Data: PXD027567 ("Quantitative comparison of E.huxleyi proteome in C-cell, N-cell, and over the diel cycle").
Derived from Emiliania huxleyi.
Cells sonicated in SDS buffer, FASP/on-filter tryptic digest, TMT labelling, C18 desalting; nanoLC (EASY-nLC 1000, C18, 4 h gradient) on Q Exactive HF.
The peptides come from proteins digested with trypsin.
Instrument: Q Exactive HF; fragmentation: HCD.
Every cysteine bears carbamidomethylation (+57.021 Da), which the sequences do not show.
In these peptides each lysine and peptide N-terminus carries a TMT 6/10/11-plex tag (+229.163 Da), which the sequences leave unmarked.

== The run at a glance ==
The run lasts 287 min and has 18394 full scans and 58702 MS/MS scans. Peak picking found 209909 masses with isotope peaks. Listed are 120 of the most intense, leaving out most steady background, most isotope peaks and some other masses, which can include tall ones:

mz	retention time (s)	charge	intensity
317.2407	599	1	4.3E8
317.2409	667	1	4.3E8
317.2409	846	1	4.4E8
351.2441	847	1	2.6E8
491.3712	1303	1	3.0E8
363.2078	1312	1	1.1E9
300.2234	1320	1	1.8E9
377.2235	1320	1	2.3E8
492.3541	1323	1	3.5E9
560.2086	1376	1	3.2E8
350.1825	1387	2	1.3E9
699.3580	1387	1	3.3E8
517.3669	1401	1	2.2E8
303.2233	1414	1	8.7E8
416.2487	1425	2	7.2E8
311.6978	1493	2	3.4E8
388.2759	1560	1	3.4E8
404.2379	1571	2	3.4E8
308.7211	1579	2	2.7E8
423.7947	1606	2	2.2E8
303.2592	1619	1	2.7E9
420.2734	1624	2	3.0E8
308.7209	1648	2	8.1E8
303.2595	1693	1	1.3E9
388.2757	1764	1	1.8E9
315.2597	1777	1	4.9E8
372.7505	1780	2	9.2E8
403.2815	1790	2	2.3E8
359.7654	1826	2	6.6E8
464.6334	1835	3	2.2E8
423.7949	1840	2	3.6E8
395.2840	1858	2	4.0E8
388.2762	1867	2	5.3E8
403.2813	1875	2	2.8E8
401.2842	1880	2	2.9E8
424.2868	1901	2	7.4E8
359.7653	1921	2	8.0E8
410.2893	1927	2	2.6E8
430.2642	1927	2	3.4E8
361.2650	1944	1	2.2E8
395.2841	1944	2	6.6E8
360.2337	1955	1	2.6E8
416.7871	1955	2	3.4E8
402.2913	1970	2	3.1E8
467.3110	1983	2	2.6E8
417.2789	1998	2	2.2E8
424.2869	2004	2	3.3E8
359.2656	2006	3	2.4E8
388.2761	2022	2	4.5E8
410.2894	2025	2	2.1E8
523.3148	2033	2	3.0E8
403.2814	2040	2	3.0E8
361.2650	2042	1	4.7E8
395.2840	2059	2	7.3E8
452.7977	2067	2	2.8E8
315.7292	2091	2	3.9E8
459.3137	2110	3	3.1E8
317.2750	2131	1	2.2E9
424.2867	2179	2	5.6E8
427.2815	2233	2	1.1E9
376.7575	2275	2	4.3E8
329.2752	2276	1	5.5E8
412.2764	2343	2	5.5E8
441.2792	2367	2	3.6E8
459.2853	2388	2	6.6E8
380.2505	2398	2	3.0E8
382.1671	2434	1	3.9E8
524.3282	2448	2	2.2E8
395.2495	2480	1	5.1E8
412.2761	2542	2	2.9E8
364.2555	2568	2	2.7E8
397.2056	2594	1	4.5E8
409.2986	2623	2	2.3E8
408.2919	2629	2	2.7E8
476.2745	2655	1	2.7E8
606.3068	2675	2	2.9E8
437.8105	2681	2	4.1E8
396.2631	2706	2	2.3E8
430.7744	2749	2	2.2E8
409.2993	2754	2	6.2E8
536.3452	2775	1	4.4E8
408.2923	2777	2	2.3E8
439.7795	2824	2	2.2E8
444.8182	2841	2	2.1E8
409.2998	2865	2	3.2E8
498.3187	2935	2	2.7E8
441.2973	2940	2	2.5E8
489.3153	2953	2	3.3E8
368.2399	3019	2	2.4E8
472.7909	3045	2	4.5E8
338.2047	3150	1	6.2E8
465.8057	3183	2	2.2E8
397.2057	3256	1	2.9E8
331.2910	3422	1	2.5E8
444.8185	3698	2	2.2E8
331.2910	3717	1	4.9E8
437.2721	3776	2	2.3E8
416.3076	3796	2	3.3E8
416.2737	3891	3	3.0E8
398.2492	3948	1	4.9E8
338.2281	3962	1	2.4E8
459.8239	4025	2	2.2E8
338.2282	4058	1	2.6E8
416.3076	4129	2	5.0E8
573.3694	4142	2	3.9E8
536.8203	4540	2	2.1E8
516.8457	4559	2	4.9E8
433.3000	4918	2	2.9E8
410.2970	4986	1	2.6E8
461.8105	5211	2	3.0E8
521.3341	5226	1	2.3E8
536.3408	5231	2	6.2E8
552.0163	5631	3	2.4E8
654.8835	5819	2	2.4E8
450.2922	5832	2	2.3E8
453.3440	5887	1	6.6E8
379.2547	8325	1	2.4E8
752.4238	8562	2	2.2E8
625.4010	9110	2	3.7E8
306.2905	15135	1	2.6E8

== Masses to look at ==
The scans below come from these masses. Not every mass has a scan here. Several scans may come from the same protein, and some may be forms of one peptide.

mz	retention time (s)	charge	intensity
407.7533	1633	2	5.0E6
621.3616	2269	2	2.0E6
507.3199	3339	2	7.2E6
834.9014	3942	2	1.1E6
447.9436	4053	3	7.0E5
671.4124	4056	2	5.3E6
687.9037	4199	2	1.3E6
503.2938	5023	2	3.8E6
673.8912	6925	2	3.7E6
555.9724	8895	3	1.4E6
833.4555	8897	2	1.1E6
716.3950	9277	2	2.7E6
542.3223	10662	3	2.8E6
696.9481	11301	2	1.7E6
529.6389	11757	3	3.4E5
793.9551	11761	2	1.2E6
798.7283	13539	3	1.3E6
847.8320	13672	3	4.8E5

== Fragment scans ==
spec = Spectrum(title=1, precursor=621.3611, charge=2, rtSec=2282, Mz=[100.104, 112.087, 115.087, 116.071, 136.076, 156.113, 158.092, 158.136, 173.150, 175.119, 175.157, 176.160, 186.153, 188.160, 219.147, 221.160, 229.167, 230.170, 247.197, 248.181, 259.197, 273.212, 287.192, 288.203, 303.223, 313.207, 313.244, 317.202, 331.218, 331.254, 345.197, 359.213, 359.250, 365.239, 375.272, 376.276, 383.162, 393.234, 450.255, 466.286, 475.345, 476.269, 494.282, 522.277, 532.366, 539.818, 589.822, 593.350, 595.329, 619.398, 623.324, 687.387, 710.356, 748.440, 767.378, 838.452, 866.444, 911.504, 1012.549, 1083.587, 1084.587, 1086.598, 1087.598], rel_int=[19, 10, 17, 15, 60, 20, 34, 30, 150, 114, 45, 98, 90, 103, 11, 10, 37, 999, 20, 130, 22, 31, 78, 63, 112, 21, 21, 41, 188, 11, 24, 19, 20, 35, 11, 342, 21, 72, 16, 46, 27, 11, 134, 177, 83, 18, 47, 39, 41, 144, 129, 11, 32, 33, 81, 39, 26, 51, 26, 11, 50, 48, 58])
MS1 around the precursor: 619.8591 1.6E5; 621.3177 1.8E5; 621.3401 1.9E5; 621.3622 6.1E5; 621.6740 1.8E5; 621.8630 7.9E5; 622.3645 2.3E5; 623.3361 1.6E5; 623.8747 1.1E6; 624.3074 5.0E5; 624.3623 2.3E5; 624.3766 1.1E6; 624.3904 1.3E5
Identified fragments: 136.076 = imm Y, 230.170 = tag ion, 303.223 = a1, 331.218 = b1, 359.250 = y1-NH3, 376.276 = y1, 466.286 = a2, 475.345 = y2, 476.269 = b2-H2O, 494.282 = b2, 532.366 = y3, 595.329 = a3, 619.398 = y4, 623.324 = b3, 710.356 = b4, 748.440 = y5, 767.378 = b5, 838.452 = a6, 866.444 = b6, 911.504 = y6
Likeliest peptide: TYESGVK
Certainty: high
From: PCI domain-containing protein (EHUX00137_LOCUS36326, A0A7S3TCT7)

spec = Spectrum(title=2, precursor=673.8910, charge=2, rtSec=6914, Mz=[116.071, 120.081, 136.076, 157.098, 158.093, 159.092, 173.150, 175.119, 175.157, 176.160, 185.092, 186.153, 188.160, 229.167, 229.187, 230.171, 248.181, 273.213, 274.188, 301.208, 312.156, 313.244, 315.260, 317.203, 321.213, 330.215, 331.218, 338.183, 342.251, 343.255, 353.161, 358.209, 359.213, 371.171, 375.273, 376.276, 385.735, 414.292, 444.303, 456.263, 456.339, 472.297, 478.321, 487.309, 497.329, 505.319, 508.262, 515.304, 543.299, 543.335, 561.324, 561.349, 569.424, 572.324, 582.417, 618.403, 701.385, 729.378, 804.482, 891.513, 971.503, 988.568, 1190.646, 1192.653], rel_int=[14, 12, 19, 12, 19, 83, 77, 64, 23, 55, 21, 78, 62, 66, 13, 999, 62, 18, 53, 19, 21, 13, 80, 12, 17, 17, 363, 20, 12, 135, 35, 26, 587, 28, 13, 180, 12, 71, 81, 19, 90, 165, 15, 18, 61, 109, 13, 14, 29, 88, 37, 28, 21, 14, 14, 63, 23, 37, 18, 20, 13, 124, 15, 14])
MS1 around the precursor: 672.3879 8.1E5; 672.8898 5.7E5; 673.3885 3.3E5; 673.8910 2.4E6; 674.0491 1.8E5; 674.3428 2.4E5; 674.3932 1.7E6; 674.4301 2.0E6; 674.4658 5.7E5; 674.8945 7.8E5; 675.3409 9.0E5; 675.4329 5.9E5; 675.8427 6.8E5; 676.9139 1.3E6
Identified fragments: 159.092 = imm W, 230.171 = tag ion, 331.218 = a1, 353.161 = int. PSW-H2O, 359.213 = b1, 371.171 = int. PSW, 376.276 = y1, 456.263 = b2, 487.309 = y2-H2O, 505.319 = y2, 515.304 = a3, 543.299 = b3, 618.403 = y3, 701.385 = a4, 729.378 = b4, 804.482 = y4, 891.513 = y5, 971.503 = b6, 988.568 = y6
Likeliest peptide: EPSWIEK
Certainty: high
From: Uncharacterized protein (EMIHUDRAFT_471657, R1FB14)

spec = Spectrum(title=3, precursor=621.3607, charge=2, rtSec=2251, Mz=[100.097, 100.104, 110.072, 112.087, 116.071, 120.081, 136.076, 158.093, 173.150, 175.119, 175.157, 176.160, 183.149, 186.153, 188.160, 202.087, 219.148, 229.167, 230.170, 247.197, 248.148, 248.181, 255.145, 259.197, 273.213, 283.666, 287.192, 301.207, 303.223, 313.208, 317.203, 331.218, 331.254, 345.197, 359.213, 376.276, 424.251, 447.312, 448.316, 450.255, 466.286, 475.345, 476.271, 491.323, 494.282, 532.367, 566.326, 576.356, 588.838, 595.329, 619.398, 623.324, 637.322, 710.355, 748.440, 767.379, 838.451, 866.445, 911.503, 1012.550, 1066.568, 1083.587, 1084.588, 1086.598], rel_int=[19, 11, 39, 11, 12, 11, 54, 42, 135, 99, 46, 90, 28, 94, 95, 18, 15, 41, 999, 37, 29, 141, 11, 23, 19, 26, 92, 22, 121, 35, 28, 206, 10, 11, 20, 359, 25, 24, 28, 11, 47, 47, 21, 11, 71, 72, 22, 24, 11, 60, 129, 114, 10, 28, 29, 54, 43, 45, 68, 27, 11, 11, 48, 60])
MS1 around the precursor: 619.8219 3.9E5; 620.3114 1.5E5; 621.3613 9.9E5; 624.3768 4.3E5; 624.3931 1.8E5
The same precursor as scan 1. Shared peaks include scan 1's b5, b6, y1, y2, y3, y4, y5 and y6.
Identified fragments: 136.076 = imm Y, 230.170 = tag ion, 303.223 = a1, 331.218 = b1, 376.276 = y1, 466.286 = a2, 475.345 = y2, 476.271 = b2-H2O, 494.282 = b2, 532.367 = y3, 595.329 = a3, 619.398 = y4, 623.324 = b3, 710.355 = b4, 748.440 = y5, 767.379 = b5, 838.451 = a6, 866.445 = b6, 911.503 = y6
Likeliest peptide: TYESGVK
Certainty: high
From: PCI domain-containing protein (EHUX00137_LOCUS36326, A0A7S3TCT7)

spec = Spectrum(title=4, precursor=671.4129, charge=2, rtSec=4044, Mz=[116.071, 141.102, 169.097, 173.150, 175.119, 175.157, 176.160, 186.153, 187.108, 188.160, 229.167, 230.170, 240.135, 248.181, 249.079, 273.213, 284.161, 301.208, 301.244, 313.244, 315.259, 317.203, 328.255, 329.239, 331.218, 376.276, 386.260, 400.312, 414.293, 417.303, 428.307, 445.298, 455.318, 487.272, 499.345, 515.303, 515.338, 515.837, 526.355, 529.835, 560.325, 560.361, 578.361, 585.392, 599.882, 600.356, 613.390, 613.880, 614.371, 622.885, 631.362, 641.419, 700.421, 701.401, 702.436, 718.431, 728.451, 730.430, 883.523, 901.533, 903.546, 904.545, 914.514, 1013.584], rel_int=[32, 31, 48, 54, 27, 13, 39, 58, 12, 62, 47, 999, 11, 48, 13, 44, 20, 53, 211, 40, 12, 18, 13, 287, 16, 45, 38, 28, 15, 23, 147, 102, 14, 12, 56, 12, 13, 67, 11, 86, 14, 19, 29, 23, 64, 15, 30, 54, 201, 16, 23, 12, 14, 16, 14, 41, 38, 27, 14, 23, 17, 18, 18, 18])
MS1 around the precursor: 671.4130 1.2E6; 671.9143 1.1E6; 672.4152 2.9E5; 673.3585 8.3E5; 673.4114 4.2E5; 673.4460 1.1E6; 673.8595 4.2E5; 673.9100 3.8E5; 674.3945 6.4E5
Identified fragments: 116.071 = y1, 169.097 = y2-H2O, 187.108 = y2, 230.170 = tag ion, 284.161 = y3, 301.244 = a1, 329.239 = b1, 400.312 = a2, 428.307 = b2, 499.345 = b3, 526.355 = int. KPA, 529.835 = b6++, 560.325 = int. DSK, 578.361 = b7++, 613.390 = int. SKPA, 613.880 = b8++, 614.371 = b4, 631.362 = int. ADSK, 641.419 = y4, 701.401 = b5, 728.451 = y5, 914.514 = y7, 1013.584 = y8
Likeliest peptide: VVADSKPAP
Certainty: high
From: PCI domain-containing protein (EHUX00137_LOCUS36326, A0A7S3TCT7)

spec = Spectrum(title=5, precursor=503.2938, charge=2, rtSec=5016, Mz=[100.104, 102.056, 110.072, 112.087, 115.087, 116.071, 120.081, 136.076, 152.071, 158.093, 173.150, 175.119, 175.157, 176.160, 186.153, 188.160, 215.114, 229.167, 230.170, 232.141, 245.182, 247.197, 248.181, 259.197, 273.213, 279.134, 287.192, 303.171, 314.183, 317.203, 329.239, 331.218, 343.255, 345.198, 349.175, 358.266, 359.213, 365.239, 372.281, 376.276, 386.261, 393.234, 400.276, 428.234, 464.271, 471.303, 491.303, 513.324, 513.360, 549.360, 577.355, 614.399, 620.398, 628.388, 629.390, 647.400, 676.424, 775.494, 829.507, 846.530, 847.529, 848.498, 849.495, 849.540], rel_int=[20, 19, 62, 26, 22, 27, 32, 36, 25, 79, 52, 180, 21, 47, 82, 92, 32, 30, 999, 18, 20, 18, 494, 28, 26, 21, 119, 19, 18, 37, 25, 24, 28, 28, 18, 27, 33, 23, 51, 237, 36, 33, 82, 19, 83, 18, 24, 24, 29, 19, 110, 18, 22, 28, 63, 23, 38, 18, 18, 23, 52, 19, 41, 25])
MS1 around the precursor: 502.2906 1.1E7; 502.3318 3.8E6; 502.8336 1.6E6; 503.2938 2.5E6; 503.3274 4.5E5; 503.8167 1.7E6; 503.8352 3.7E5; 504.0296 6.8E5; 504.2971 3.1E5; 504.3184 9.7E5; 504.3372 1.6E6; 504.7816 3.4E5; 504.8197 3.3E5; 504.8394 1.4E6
Identified fragments: nothing assigned
Likeliest peptide: no peptide assigned

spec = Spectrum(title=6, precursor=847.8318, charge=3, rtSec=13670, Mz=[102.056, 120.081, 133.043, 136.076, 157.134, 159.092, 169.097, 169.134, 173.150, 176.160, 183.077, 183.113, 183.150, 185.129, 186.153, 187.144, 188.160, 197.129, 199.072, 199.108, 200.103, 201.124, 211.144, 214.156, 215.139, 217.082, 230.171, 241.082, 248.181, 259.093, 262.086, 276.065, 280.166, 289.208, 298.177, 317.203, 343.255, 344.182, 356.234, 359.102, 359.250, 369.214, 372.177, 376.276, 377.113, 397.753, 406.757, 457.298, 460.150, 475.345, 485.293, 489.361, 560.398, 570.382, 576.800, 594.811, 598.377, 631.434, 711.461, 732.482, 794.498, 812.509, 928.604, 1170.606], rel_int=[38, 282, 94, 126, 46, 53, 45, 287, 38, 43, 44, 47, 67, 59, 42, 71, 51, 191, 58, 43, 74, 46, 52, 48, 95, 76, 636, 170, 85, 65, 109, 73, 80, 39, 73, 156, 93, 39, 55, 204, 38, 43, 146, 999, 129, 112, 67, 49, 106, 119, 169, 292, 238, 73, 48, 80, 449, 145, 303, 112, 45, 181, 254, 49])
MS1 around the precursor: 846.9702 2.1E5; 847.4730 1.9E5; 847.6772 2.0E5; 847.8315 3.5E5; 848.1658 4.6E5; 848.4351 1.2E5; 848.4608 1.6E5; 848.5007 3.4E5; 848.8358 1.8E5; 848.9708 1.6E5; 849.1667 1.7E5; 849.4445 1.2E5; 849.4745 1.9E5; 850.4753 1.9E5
Identified fragments: 133.043 = imm C(cam), 157.134 = int. AL-CO, 169.097 = int. PA, 169.134 = int. PV-CO, 183.113 = int. VT-H2O, 183.150 = int. LP-CO, 185.129 = int. AL, 187.144 = int. LT-CO, 197.129 = int. PV, 199.072 = int. DT-H2O, 200.103 = int. AQ, 201.124 = int. VT, 211.144 = int. LP, 215.139 = int. LT, 217.082 = int. DT, 230.171 = tag ion, 262.086 = int. TC, 276.065 = int. CD, 280.166 = int. PVT-H2O, 289.208 = a1, 298.177 = int. PVT, 317.203 = b1, 359.102 = int. TCD-H2O, 359.250 = y1-NH3, 369.214 = int. PVTA, 376.276 = y1, 377.113 = int. TCD, 457.298 = a3, 485.293 = b3, 489.361 = y2, 560.398 = y3, 570.382 = a4, 598.377 = b4, 631.434 = y4, 711.461 = b5, 732.482 = y5, 794.498 = b6-H2O, 812.509 = b6, 928.604 = y7, 1170.606 = b9-H2O
Likeliest peptide: SPALLTCDTLAQLPVTAALK
Certainty: high
From: PCI domain-containing protein (EHUX00137_LOCUS36326, A0A7S3TCT7)

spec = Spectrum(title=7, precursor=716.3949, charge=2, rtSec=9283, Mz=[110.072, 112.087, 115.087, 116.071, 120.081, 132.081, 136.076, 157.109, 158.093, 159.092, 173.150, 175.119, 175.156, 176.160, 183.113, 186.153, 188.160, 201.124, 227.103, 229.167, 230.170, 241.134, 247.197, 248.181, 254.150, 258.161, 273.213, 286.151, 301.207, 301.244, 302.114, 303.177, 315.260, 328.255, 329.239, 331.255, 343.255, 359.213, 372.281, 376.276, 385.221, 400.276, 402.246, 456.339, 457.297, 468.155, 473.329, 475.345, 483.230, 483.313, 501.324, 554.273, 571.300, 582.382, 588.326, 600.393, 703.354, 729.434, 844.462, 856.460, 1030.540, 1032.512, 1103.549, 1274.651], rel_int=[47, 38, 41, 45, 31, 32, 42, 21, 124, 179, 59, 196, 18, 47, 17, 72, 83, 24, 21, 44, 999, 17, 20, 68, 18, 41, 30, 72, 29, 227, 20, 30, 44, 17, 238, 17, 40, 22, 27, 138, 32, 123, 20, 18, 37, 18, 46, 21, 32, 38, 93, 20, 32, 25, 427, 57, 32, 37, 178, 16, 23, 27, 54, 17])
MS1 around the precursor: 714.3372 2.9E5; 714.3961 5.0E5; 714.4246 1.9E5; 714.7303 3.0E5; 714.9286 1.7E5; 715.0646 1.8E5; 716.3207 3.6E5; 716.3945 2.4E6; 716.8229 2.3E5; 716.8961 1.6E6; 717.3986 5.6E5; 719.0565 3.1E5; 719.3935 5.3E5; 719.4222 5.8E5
Identified fragments: 112.087 = imm R-NH3, 157.109 = y1-H2O, 158.093 = y1-NH3, 159.092 = imm W, 175.119 = y1, 183.113 = int. TV-H2O, 201.124 = int. TV, 230.170 = tag ion, 286.151 = y3-NH3, 301.244 = a1, 302.114 = int. DW, 303.177 = y3, 329.239 = b1, 372.281 = a2, 385.221 = y4-NH3, 400.276 = b2, 402.246 = y4, 473.329 = a3, 483.313 = b3-H2O, 501.324 = b3, 571.300 = y5-NH3, 582.382 = b4-H2O, 588.326 = y5, 600.393 = b4, 703.354 = y6, 729.434 = b5, 844.462 = b6, 1030.540 = b7, 1032.512 = y9, 1103.549 = y10
Likeliest peptide: VATVEDWVGAR
Certainty: high
From: PCI domain-containing protein (EHUX00137_LOCUS36326, A0A7S3TCT7)

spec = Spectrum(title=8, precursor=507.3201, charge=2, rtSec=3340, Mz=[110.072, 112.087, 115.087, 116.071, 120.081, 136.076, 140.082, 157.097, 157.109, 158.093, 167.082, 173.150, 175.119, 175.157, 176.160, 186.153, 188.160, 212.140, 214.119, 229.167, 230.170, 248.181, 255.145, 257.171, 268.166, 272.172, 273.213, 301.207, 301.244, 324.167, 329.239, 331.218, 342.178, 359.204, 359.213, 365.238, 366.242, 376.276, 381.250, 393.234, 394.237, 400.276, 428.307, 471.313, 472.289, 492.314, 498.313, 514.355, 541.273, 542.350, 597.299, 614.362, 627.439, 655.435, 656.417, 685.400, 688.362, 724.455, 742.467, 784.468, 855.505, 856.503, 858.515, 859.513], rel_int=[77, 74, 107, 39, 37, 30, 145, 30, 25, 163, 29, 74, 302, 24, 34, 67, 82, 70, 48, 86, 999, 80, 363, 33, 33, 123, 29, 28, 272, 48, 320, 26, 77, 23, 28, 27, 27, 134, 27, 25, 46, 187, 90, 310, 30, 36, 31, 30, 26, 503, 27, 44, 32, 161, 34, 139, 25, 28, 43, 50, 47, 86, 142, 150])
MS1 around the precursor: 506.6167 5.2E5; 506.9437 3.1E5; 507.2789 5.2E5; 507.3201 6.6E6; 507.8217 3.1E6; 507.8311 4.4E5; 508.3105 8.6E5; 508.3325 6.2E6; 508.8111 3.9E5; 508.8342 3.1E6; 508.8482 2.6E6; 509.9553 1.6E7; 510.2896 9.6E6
Identified fragments: 112.087 = imm R-NH3, 157.109 = y1-H2O, 158.093 = y1-NH3, 175.119 = y1, 214.119 = int. AAA, 230.170 = tag ion, 255.145 = y2-NH3, 272.172 = y2, 301.244 = a1, 329.239 = b1, 342.178 = y3-NH3, 359.204 = y3, 400.276 = b2, 471.313 = b3, 472.289 = y4, 498.313 = precursor-H2O++, 514.355 = a4, 542.350 = b4, 614.362 = y6, 627.439 = a5, 655.435 = b5, 685.400 = y7, 724.455 = b6-H2O, 742.467 = b6
Likeliest peptide: VAAALSPR
Certainty: high
From: Uncharacterized protein (EMIHUDRAFT_471657, R1FB14)

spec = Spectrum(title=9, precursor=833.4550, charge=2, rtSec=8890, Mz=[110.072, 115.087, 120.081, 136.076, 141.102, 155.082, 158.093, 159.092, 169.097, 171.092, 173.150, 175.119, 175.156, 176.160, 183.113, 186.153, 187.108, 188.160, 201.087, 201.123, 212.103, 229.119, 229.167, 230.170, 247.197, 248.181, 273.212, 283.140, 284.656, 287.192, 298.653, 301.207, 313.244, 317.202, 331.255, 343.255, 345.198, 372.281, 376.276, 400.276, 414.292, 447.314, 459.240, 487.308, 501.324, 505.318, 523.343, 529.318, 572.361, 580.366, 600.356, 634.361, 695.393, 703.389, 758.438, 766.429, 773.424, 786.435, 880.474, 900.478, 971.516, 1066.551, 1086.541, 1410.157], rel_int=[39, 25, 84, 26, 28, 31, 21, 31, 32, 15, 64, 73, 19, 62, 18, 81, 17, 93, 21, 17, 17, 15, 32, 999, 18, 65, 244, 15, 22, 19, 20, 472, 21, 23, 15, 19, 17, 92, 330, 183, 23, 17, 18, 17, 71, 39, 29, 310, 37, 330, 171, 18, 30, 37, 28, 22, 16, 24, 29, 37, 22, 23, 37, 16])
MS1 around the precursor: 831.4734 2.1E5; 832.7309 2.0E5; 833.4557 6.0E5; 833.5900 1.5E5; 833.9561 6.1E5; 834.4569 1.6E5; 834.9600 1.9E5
Identified fragments: 120.081 = imm F, 159.092 = imm W, 201.087 = int. EA, 201.123 = int. VE-CO, 229.119 = int. VE, 230.170 = tag ion, 273.212 = a1, 301.207 = b1, 372.281 = a2, 376.276 = y1, 400.276 = b2, 501.324 = a3, 523.343 = y2, 529.318 = b3, 572.361 = a4, 580.366 = y3, 600.356 = b4, 695.393 = y4, 758.438 = a5, 766.429 = y5, 786.435 = b5, 880.474 = y6, 900.478 = b6, 971.516 = b7, 1066.551 = y7, 1086.541 = b8
Likeliest peptide: AVEAWNADGFK
Certainty: high
From: RRM domain-containing protein (EHUX00137_LOCUS30709, A0A7S3WQA7)

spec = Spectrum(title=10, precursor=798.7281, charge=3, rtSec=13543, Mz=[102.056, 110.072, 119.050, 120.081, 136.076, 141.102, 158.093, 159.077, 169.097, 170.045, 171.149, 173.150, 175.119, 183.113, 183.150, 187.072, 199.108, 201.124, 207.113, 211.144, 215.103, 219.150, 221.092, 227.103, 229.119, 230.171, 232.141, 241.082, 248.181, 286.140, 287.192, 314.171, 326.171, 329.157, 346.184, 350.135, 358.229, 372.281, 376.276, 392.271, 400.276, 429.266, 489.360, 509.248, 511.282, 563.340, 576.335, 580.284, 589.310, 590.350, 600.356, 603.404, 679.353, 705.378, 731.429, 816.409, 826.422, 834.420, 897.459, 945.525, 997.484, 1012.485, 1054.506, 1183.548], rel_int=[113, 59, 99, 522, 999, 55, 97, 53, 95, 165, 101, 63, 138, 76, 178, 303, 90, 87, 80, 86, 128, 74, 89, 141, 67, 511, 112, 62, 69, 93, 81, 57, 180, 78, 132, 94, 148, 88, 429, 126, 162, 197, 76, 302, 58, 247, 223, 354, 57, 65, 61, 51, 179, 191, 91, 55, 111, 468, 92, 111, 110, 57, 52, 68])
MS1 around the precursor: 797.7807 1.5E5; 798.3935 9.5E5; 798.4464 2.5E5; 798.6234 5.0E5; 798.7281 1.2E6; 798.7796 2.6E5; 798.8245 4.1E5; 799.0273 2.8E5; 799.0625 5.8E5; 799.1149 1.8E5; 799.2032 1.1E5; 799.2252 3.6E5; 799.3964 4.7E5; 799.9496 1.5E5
Identified fragments: 102.056 = imm E, 120.081 = imm F, 136.076 = imm Y, 158.093 = y1-NH3, 159.077 = int. GE-CO, 175.119 = y1, 187.072 = int. GE, 201.124 = int. EV-CO, 215.103 = int. VD, 221.092 = int. YG, 229.119 = int. EV, 230.171 = tag ion, 232.141 = y2, 286.140 = int. GEV, 314.171 = int. VVD, 329.157 = y3-NH3, 346.184 = y3, 350.135 = int. EYG, 358.229 = b1, 429.266 = b2, 509.248 = y4, 576.335 = b3, 580.284 = y5, 679.353 = y6, 705.378 = b4, 816.409 = b5-H2O, 826.422 = y7, 834.420 = b5, 897.459 = y8, 997.484 = b6, 1012.485 = y9, 1054.506 = b7, 1183.548 = b8
Likeliest peptide: QAFEEYGEVVDAFVAYNGR via the M+1 peak
Certainty: high
From: RRM domain-containing protein (EHUX00137_LOCUS30709, A0A7S3WQA7)

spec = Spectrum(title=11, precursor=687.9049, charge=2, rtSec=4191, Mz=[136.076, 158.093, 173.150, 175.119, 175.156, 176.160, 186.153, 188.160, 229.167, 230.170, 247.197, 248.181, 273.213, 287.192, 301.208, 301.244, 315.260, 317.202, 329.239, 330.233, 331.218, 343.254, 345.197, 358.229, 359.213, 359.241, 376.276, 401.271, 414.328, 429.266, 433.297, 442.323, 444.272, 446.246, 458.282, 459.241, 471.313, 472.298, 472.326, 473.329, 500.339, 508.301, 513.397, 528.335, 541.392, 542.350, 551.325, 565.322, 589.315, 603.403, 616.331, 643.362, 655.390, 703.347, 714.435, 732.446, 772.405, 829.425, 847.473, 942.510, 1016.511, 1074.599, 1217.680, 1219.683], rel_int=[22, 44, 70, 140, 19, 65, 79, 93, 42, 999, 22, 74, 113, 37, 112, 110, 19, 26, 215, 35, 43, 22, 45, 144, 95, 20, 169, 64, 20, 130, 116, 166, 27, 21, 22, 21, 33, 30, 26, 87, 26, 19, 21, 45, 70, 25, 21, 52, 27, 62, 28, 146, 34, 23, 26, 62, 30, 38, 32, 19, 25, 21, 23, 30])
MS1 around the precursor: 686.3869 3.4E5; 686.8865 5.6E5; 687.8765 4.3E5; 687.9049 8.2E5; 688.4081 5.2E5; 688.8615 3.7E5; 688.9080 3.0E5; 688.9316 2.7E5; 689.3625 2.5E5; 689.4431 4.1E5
Identified fragments: 230.170 = tag ion, 273.213 = a1, 301.208 = b1, 330.233 = a2, 358.229 = b2, 376.276 = y1, 401.271 = a3, 429.266 = b3, 433.297 = y2, 500.339 = a4, 528.335 = b4, 603.403 = y4, 643.362 = b5, 714.435 = y5-H2O, 732.446 = y5, 772.405 = b6, 829.425 = b7, 847.473 = y6, 942.510 = b8, 1074.599 = y9
Likeliest peptide: AGAVDEGIGK
Certainty: high
From: Uncharacterized protein (EHUX00137_LOCUS31719, A0A7S3T567)

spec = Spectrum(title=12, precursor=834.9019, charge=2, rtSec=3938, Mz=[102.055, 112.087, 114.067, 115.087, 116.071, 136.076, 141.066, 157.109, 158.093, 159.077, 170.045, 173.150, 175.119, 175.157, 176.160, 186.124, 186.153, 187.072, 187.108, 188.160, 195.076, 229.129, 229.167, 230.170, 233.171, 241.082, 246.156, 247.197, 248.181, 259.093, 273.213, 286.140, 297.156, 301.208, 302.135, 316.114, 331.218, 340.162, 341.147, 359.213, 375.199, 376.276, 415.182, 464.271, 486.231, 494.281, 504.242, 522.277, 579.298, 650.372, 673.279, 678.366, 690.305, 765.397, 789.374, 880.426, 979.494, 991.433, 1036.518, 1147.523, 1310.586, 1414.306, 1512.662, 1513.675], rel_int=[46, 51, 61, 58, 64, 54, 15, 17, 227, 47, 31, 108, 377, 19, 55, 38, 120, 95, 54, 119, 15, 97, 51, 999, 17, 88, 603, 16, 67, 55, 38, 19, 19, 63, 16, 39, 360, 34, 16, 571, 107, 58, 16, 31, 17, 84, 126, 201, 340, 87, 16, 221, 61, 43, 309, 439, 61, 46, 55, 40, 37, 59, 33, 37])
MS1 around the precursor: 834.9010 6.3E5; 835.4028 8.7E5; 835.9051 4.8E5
Identified fragments: 102.055 = imm E, 112.087 = imm R-NH3, 136.076 = imm Y, 157.109 = y1-H2O, 158.093 = y1-NH3, 159.077 = int. GE-CO, 175.119 = y1, 187.072 = int. GE, 187.108 = int. VS, 229.129 = y2-NH3, 230.170 = tag ion, 241.082 = int. EE-H2O, 246.156 = y2, 259.093 = int. EE, 286.140 = int. VGE, 302.135 = int. VSD, 316.114 = int. GEE, 331.218 = a1, 359.213 = b1, 375.199 = y3, 415.182 = int. VGEE, 486.231 = y4-H2O, 494.281 = a2, 504.242 = y4, 522.277 = b2, 579.298 = b3, 650.372 = a4, 673.279 = y6-NH3, 678.366 = b4, 690.305 = y6, 765.397 = b5, 789.374 = y7, 880.426 = b6, 979.494 = b7, 991.433 = y9, 1036.518 = b8, 1147.523 = y11, 1310.586 = y12
Likeliest peptide: EYGVSDVGEEEAR
Certainty: high
From: Uncharacterized protein (EMIHUDRAFT_471657, R1FB14)

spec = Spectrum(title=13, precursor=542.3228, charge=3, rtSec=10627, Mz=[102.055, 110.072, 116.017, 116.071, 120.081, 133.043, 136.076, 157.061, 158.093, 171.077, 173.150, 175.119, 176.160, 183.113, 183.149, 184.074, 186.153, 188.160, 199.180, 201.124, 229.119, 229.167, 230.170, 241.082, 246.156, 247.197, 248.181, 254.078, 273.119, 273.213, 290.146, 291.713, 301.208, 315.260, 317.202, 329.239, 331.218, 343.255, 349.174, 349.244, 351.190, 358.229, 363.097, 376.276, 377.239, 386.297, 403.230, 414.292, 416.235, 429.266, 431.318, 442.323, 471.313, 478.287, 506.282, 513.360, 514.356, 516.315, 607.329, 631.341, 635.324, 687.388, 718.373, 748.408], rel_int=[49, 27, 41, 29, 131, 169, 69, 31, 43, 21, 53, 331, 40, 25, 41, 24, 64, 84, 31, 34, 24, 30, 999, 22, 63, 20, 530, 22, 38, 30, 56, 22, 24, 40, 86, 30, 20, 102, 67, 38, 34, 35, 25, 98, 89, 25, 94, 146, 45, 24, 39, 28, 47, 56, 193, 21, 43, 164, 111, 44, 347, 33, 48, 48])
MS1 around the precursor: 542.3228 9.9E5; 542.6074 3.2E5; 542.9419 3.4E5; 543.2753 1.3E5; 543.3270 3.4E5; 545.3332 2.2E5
Identified fragments: nothing assigned
Likeliest peptide: unassigned

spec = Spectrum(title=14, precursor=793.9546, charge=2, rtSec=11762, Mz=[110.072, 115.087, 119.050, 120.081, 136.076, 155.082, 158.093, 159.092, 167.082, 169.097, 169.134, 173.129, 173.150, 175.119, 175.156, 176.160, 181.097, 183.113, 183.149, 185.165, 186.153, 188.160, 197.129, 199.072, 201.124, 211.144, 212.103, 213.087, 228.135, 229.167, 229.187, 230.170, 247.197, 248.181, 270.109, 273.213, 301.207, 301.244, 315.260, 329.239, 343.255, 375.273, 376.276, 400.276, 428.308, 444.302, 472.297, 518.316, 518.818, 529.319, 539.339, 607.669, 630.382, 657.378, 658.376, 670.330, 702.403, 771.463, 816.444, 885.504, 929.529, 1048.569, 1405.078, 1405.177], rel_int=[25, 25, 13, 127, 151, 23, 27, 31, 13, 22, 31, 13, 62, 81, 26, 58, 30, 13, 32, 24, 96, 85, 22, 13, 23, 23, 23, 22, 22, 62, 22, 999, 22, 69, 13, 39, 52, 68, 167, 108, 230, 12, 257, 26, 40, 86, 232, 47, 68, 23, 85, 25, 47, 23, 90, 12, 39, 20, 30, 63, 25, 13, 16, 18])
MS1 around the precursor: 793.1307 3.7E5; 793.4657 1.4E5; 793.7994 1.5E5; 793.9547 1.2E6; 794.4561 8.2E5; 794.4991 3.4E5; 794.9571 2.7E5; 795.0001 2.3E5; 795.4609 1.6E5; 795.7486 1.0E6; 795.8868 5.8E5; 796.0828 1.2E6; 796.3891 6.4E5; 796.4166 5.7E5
Identified fragments: 136.076 = imm Y, 159.092 = imm W, 230.170 = tag ion, 315.260 = a1, 343.255 = b1, 376.276 = y1, 444.302 = a2, 472.297 = b2, 539.339 = y2, 630.382 = a3, 658.376 = b3, 702.403 = y3, 771.463 = b4, 816.444 = y4, 885.504 = b5, 929.529 = y5, 1048.569 = b6
Likeliest peptide: LEWLNYYK
Certainty: high
From: Uncharacterized protein (EMIHUDRAFT_471657, R1FB14)

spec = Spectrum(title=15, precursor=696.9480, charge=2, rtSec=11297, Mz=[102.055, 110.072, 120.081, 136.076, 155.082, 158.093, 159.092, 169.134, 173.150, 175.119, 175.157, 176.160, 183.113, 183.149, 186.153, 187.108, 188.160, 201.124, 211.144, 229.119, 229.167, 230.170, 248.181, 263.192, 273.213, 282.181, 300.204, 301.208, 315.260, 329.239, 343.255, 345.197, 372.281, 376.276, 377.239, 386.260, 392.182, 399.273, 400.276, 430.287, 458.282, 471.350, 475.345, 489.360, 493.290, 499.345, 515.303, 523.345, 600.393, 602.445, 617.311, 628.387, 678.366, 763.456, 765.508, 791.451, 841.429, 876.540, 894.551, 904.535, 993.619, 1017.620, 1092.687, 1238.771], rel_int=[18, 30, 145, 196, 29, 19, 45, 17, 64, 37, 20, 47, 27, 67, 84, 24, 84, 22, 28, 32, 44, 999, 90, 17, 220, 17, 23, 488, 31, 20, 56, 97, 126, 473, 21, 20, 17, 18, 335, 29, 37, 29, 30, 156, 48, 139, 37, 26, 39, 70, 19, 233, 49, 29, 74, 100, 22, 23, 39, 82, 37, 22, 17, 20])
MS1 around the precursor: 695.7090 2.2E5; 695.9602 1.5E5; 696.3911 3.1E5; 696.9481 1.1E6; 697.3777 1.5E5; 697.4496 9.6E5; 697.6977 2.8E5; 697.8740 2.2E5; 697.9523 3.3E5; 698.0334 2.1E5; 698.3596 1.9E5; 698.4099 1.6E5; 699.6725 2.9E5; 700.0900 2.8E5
Identified fragments: 102.055 = imm E, 136.076 = imm Y, 201.124 = int. VE-CO, 229.119 = int. VE, 230.170 = tag ion, 273.213 = a1, 301.208 = b1, 372.281 = a2, 376.276 = y1, 392.182 = int. VEY, 400.276 = b2, 471.350 = a3, 489.360 = y2, 499.345 = b3, 600.393 = a4, 602.445 = y3, 628.387 = b4, 763.456 = a5, 765.508 = y4, 791.451 = b5, 876.540 = y5-H2O, 894.551 = y5, 904.535 = b6, 993.619 = y6, 1017.620 = b7, 1092.687 = y7
Likeliest peptide: AVVEYLLK
Certainty: high
From: Uncharacterized protein (EHUX00137_LOCUS31719, A0A7S3T567)

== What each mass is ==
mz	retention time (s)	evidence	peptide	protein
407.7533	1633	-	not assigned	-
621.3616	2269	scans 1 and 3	TYESGVK	PCI domain-containing protein (A0A7S3TCT7)
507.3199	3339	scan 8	VAAALSPR	Uncharacterized protein (R1FB14)
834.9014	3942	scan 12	EYGVSDVGEEEAR	Uncharacterized protein (R1FB14)
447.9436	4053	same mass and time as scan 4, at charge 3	VVADSKPAP	PCI domain-containing protein (A0A7S3TCT7)
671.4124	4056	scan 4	VVADSKPAP	PCI domain-containing protein (A0A7S3TCT7)
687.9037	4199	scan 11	AGAVDEGIGK	Uncharacterized protein (A0A7S3T567)
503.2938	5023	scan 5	not assigned	-
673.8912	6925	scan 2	EPSWIEK	Uncharacterized protein (R1FB14)
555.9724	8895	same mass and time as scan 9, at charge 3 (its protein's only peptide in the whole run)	AVEAWNADGFK	RRM domain-containing protein (A0A7S3WQA7) (rests on one peptide)
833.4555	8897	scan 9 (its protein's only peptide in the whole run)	AVEAWNADGFK	RRM domain-containing protein (A0A7S3WQA7) (rests on one peptide)
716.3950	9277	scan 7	VATVEDWVGAR	PCI domain-containing protein (A0A7S3TCT7)
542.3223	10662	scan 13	not assigned	-
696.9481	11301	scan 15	AVVEYLLK	Uncharacterized protein (A0A7S3T567)
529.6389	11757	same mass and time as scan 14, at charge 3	LEWLNYYK	Uncharacterized protein (R1FB14)
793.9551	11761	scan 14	LEWLNYYK	Uncharacterized protein (R1FB14)
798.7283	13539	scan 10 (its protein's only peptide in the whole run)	QAFEEYGEVVDAFVAYNGR via the M+1 peak	RRM domain-containing protein (A0A7S3WQA7) (rests on one peptide)
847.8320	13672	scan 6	SPALLTCDTLAQLPVTAALK	PCI domain-containing protein (A0A7S3TCT7)

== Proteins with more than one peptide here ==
- Scans 1, 3, 4, 6 and 7: 4 peptides of PCI domain-containing protein (EHUX00137_LOCUS36326, A0A7S3TCT7). These scans cover residues 210-220, 250-256, 286-305 and 445-453 of its 453 residues.
- Scans 2, 8, 12 and 14: 4 peptides of Uncharacterized protein (EMIHUDRAFT_471657, R1FB14). These scans cover residues 135-141, 202-209 and 276-296 of its 430 residues.
- Scans 9 and 10: 2 peptides of RRM domain-containing protein (EHUX00137_LOCUS30709, A0A7S3WQA7). These scans cover residues 51-69 and 88-98 of its 175 residues.
- Scans 11 and 15: 2 peptides of Uncharacterized protein (EHUX00137_LOCUS31719, A0A7S3T567). These scans cover residues 82-89 and 165-174 of its 235 residues.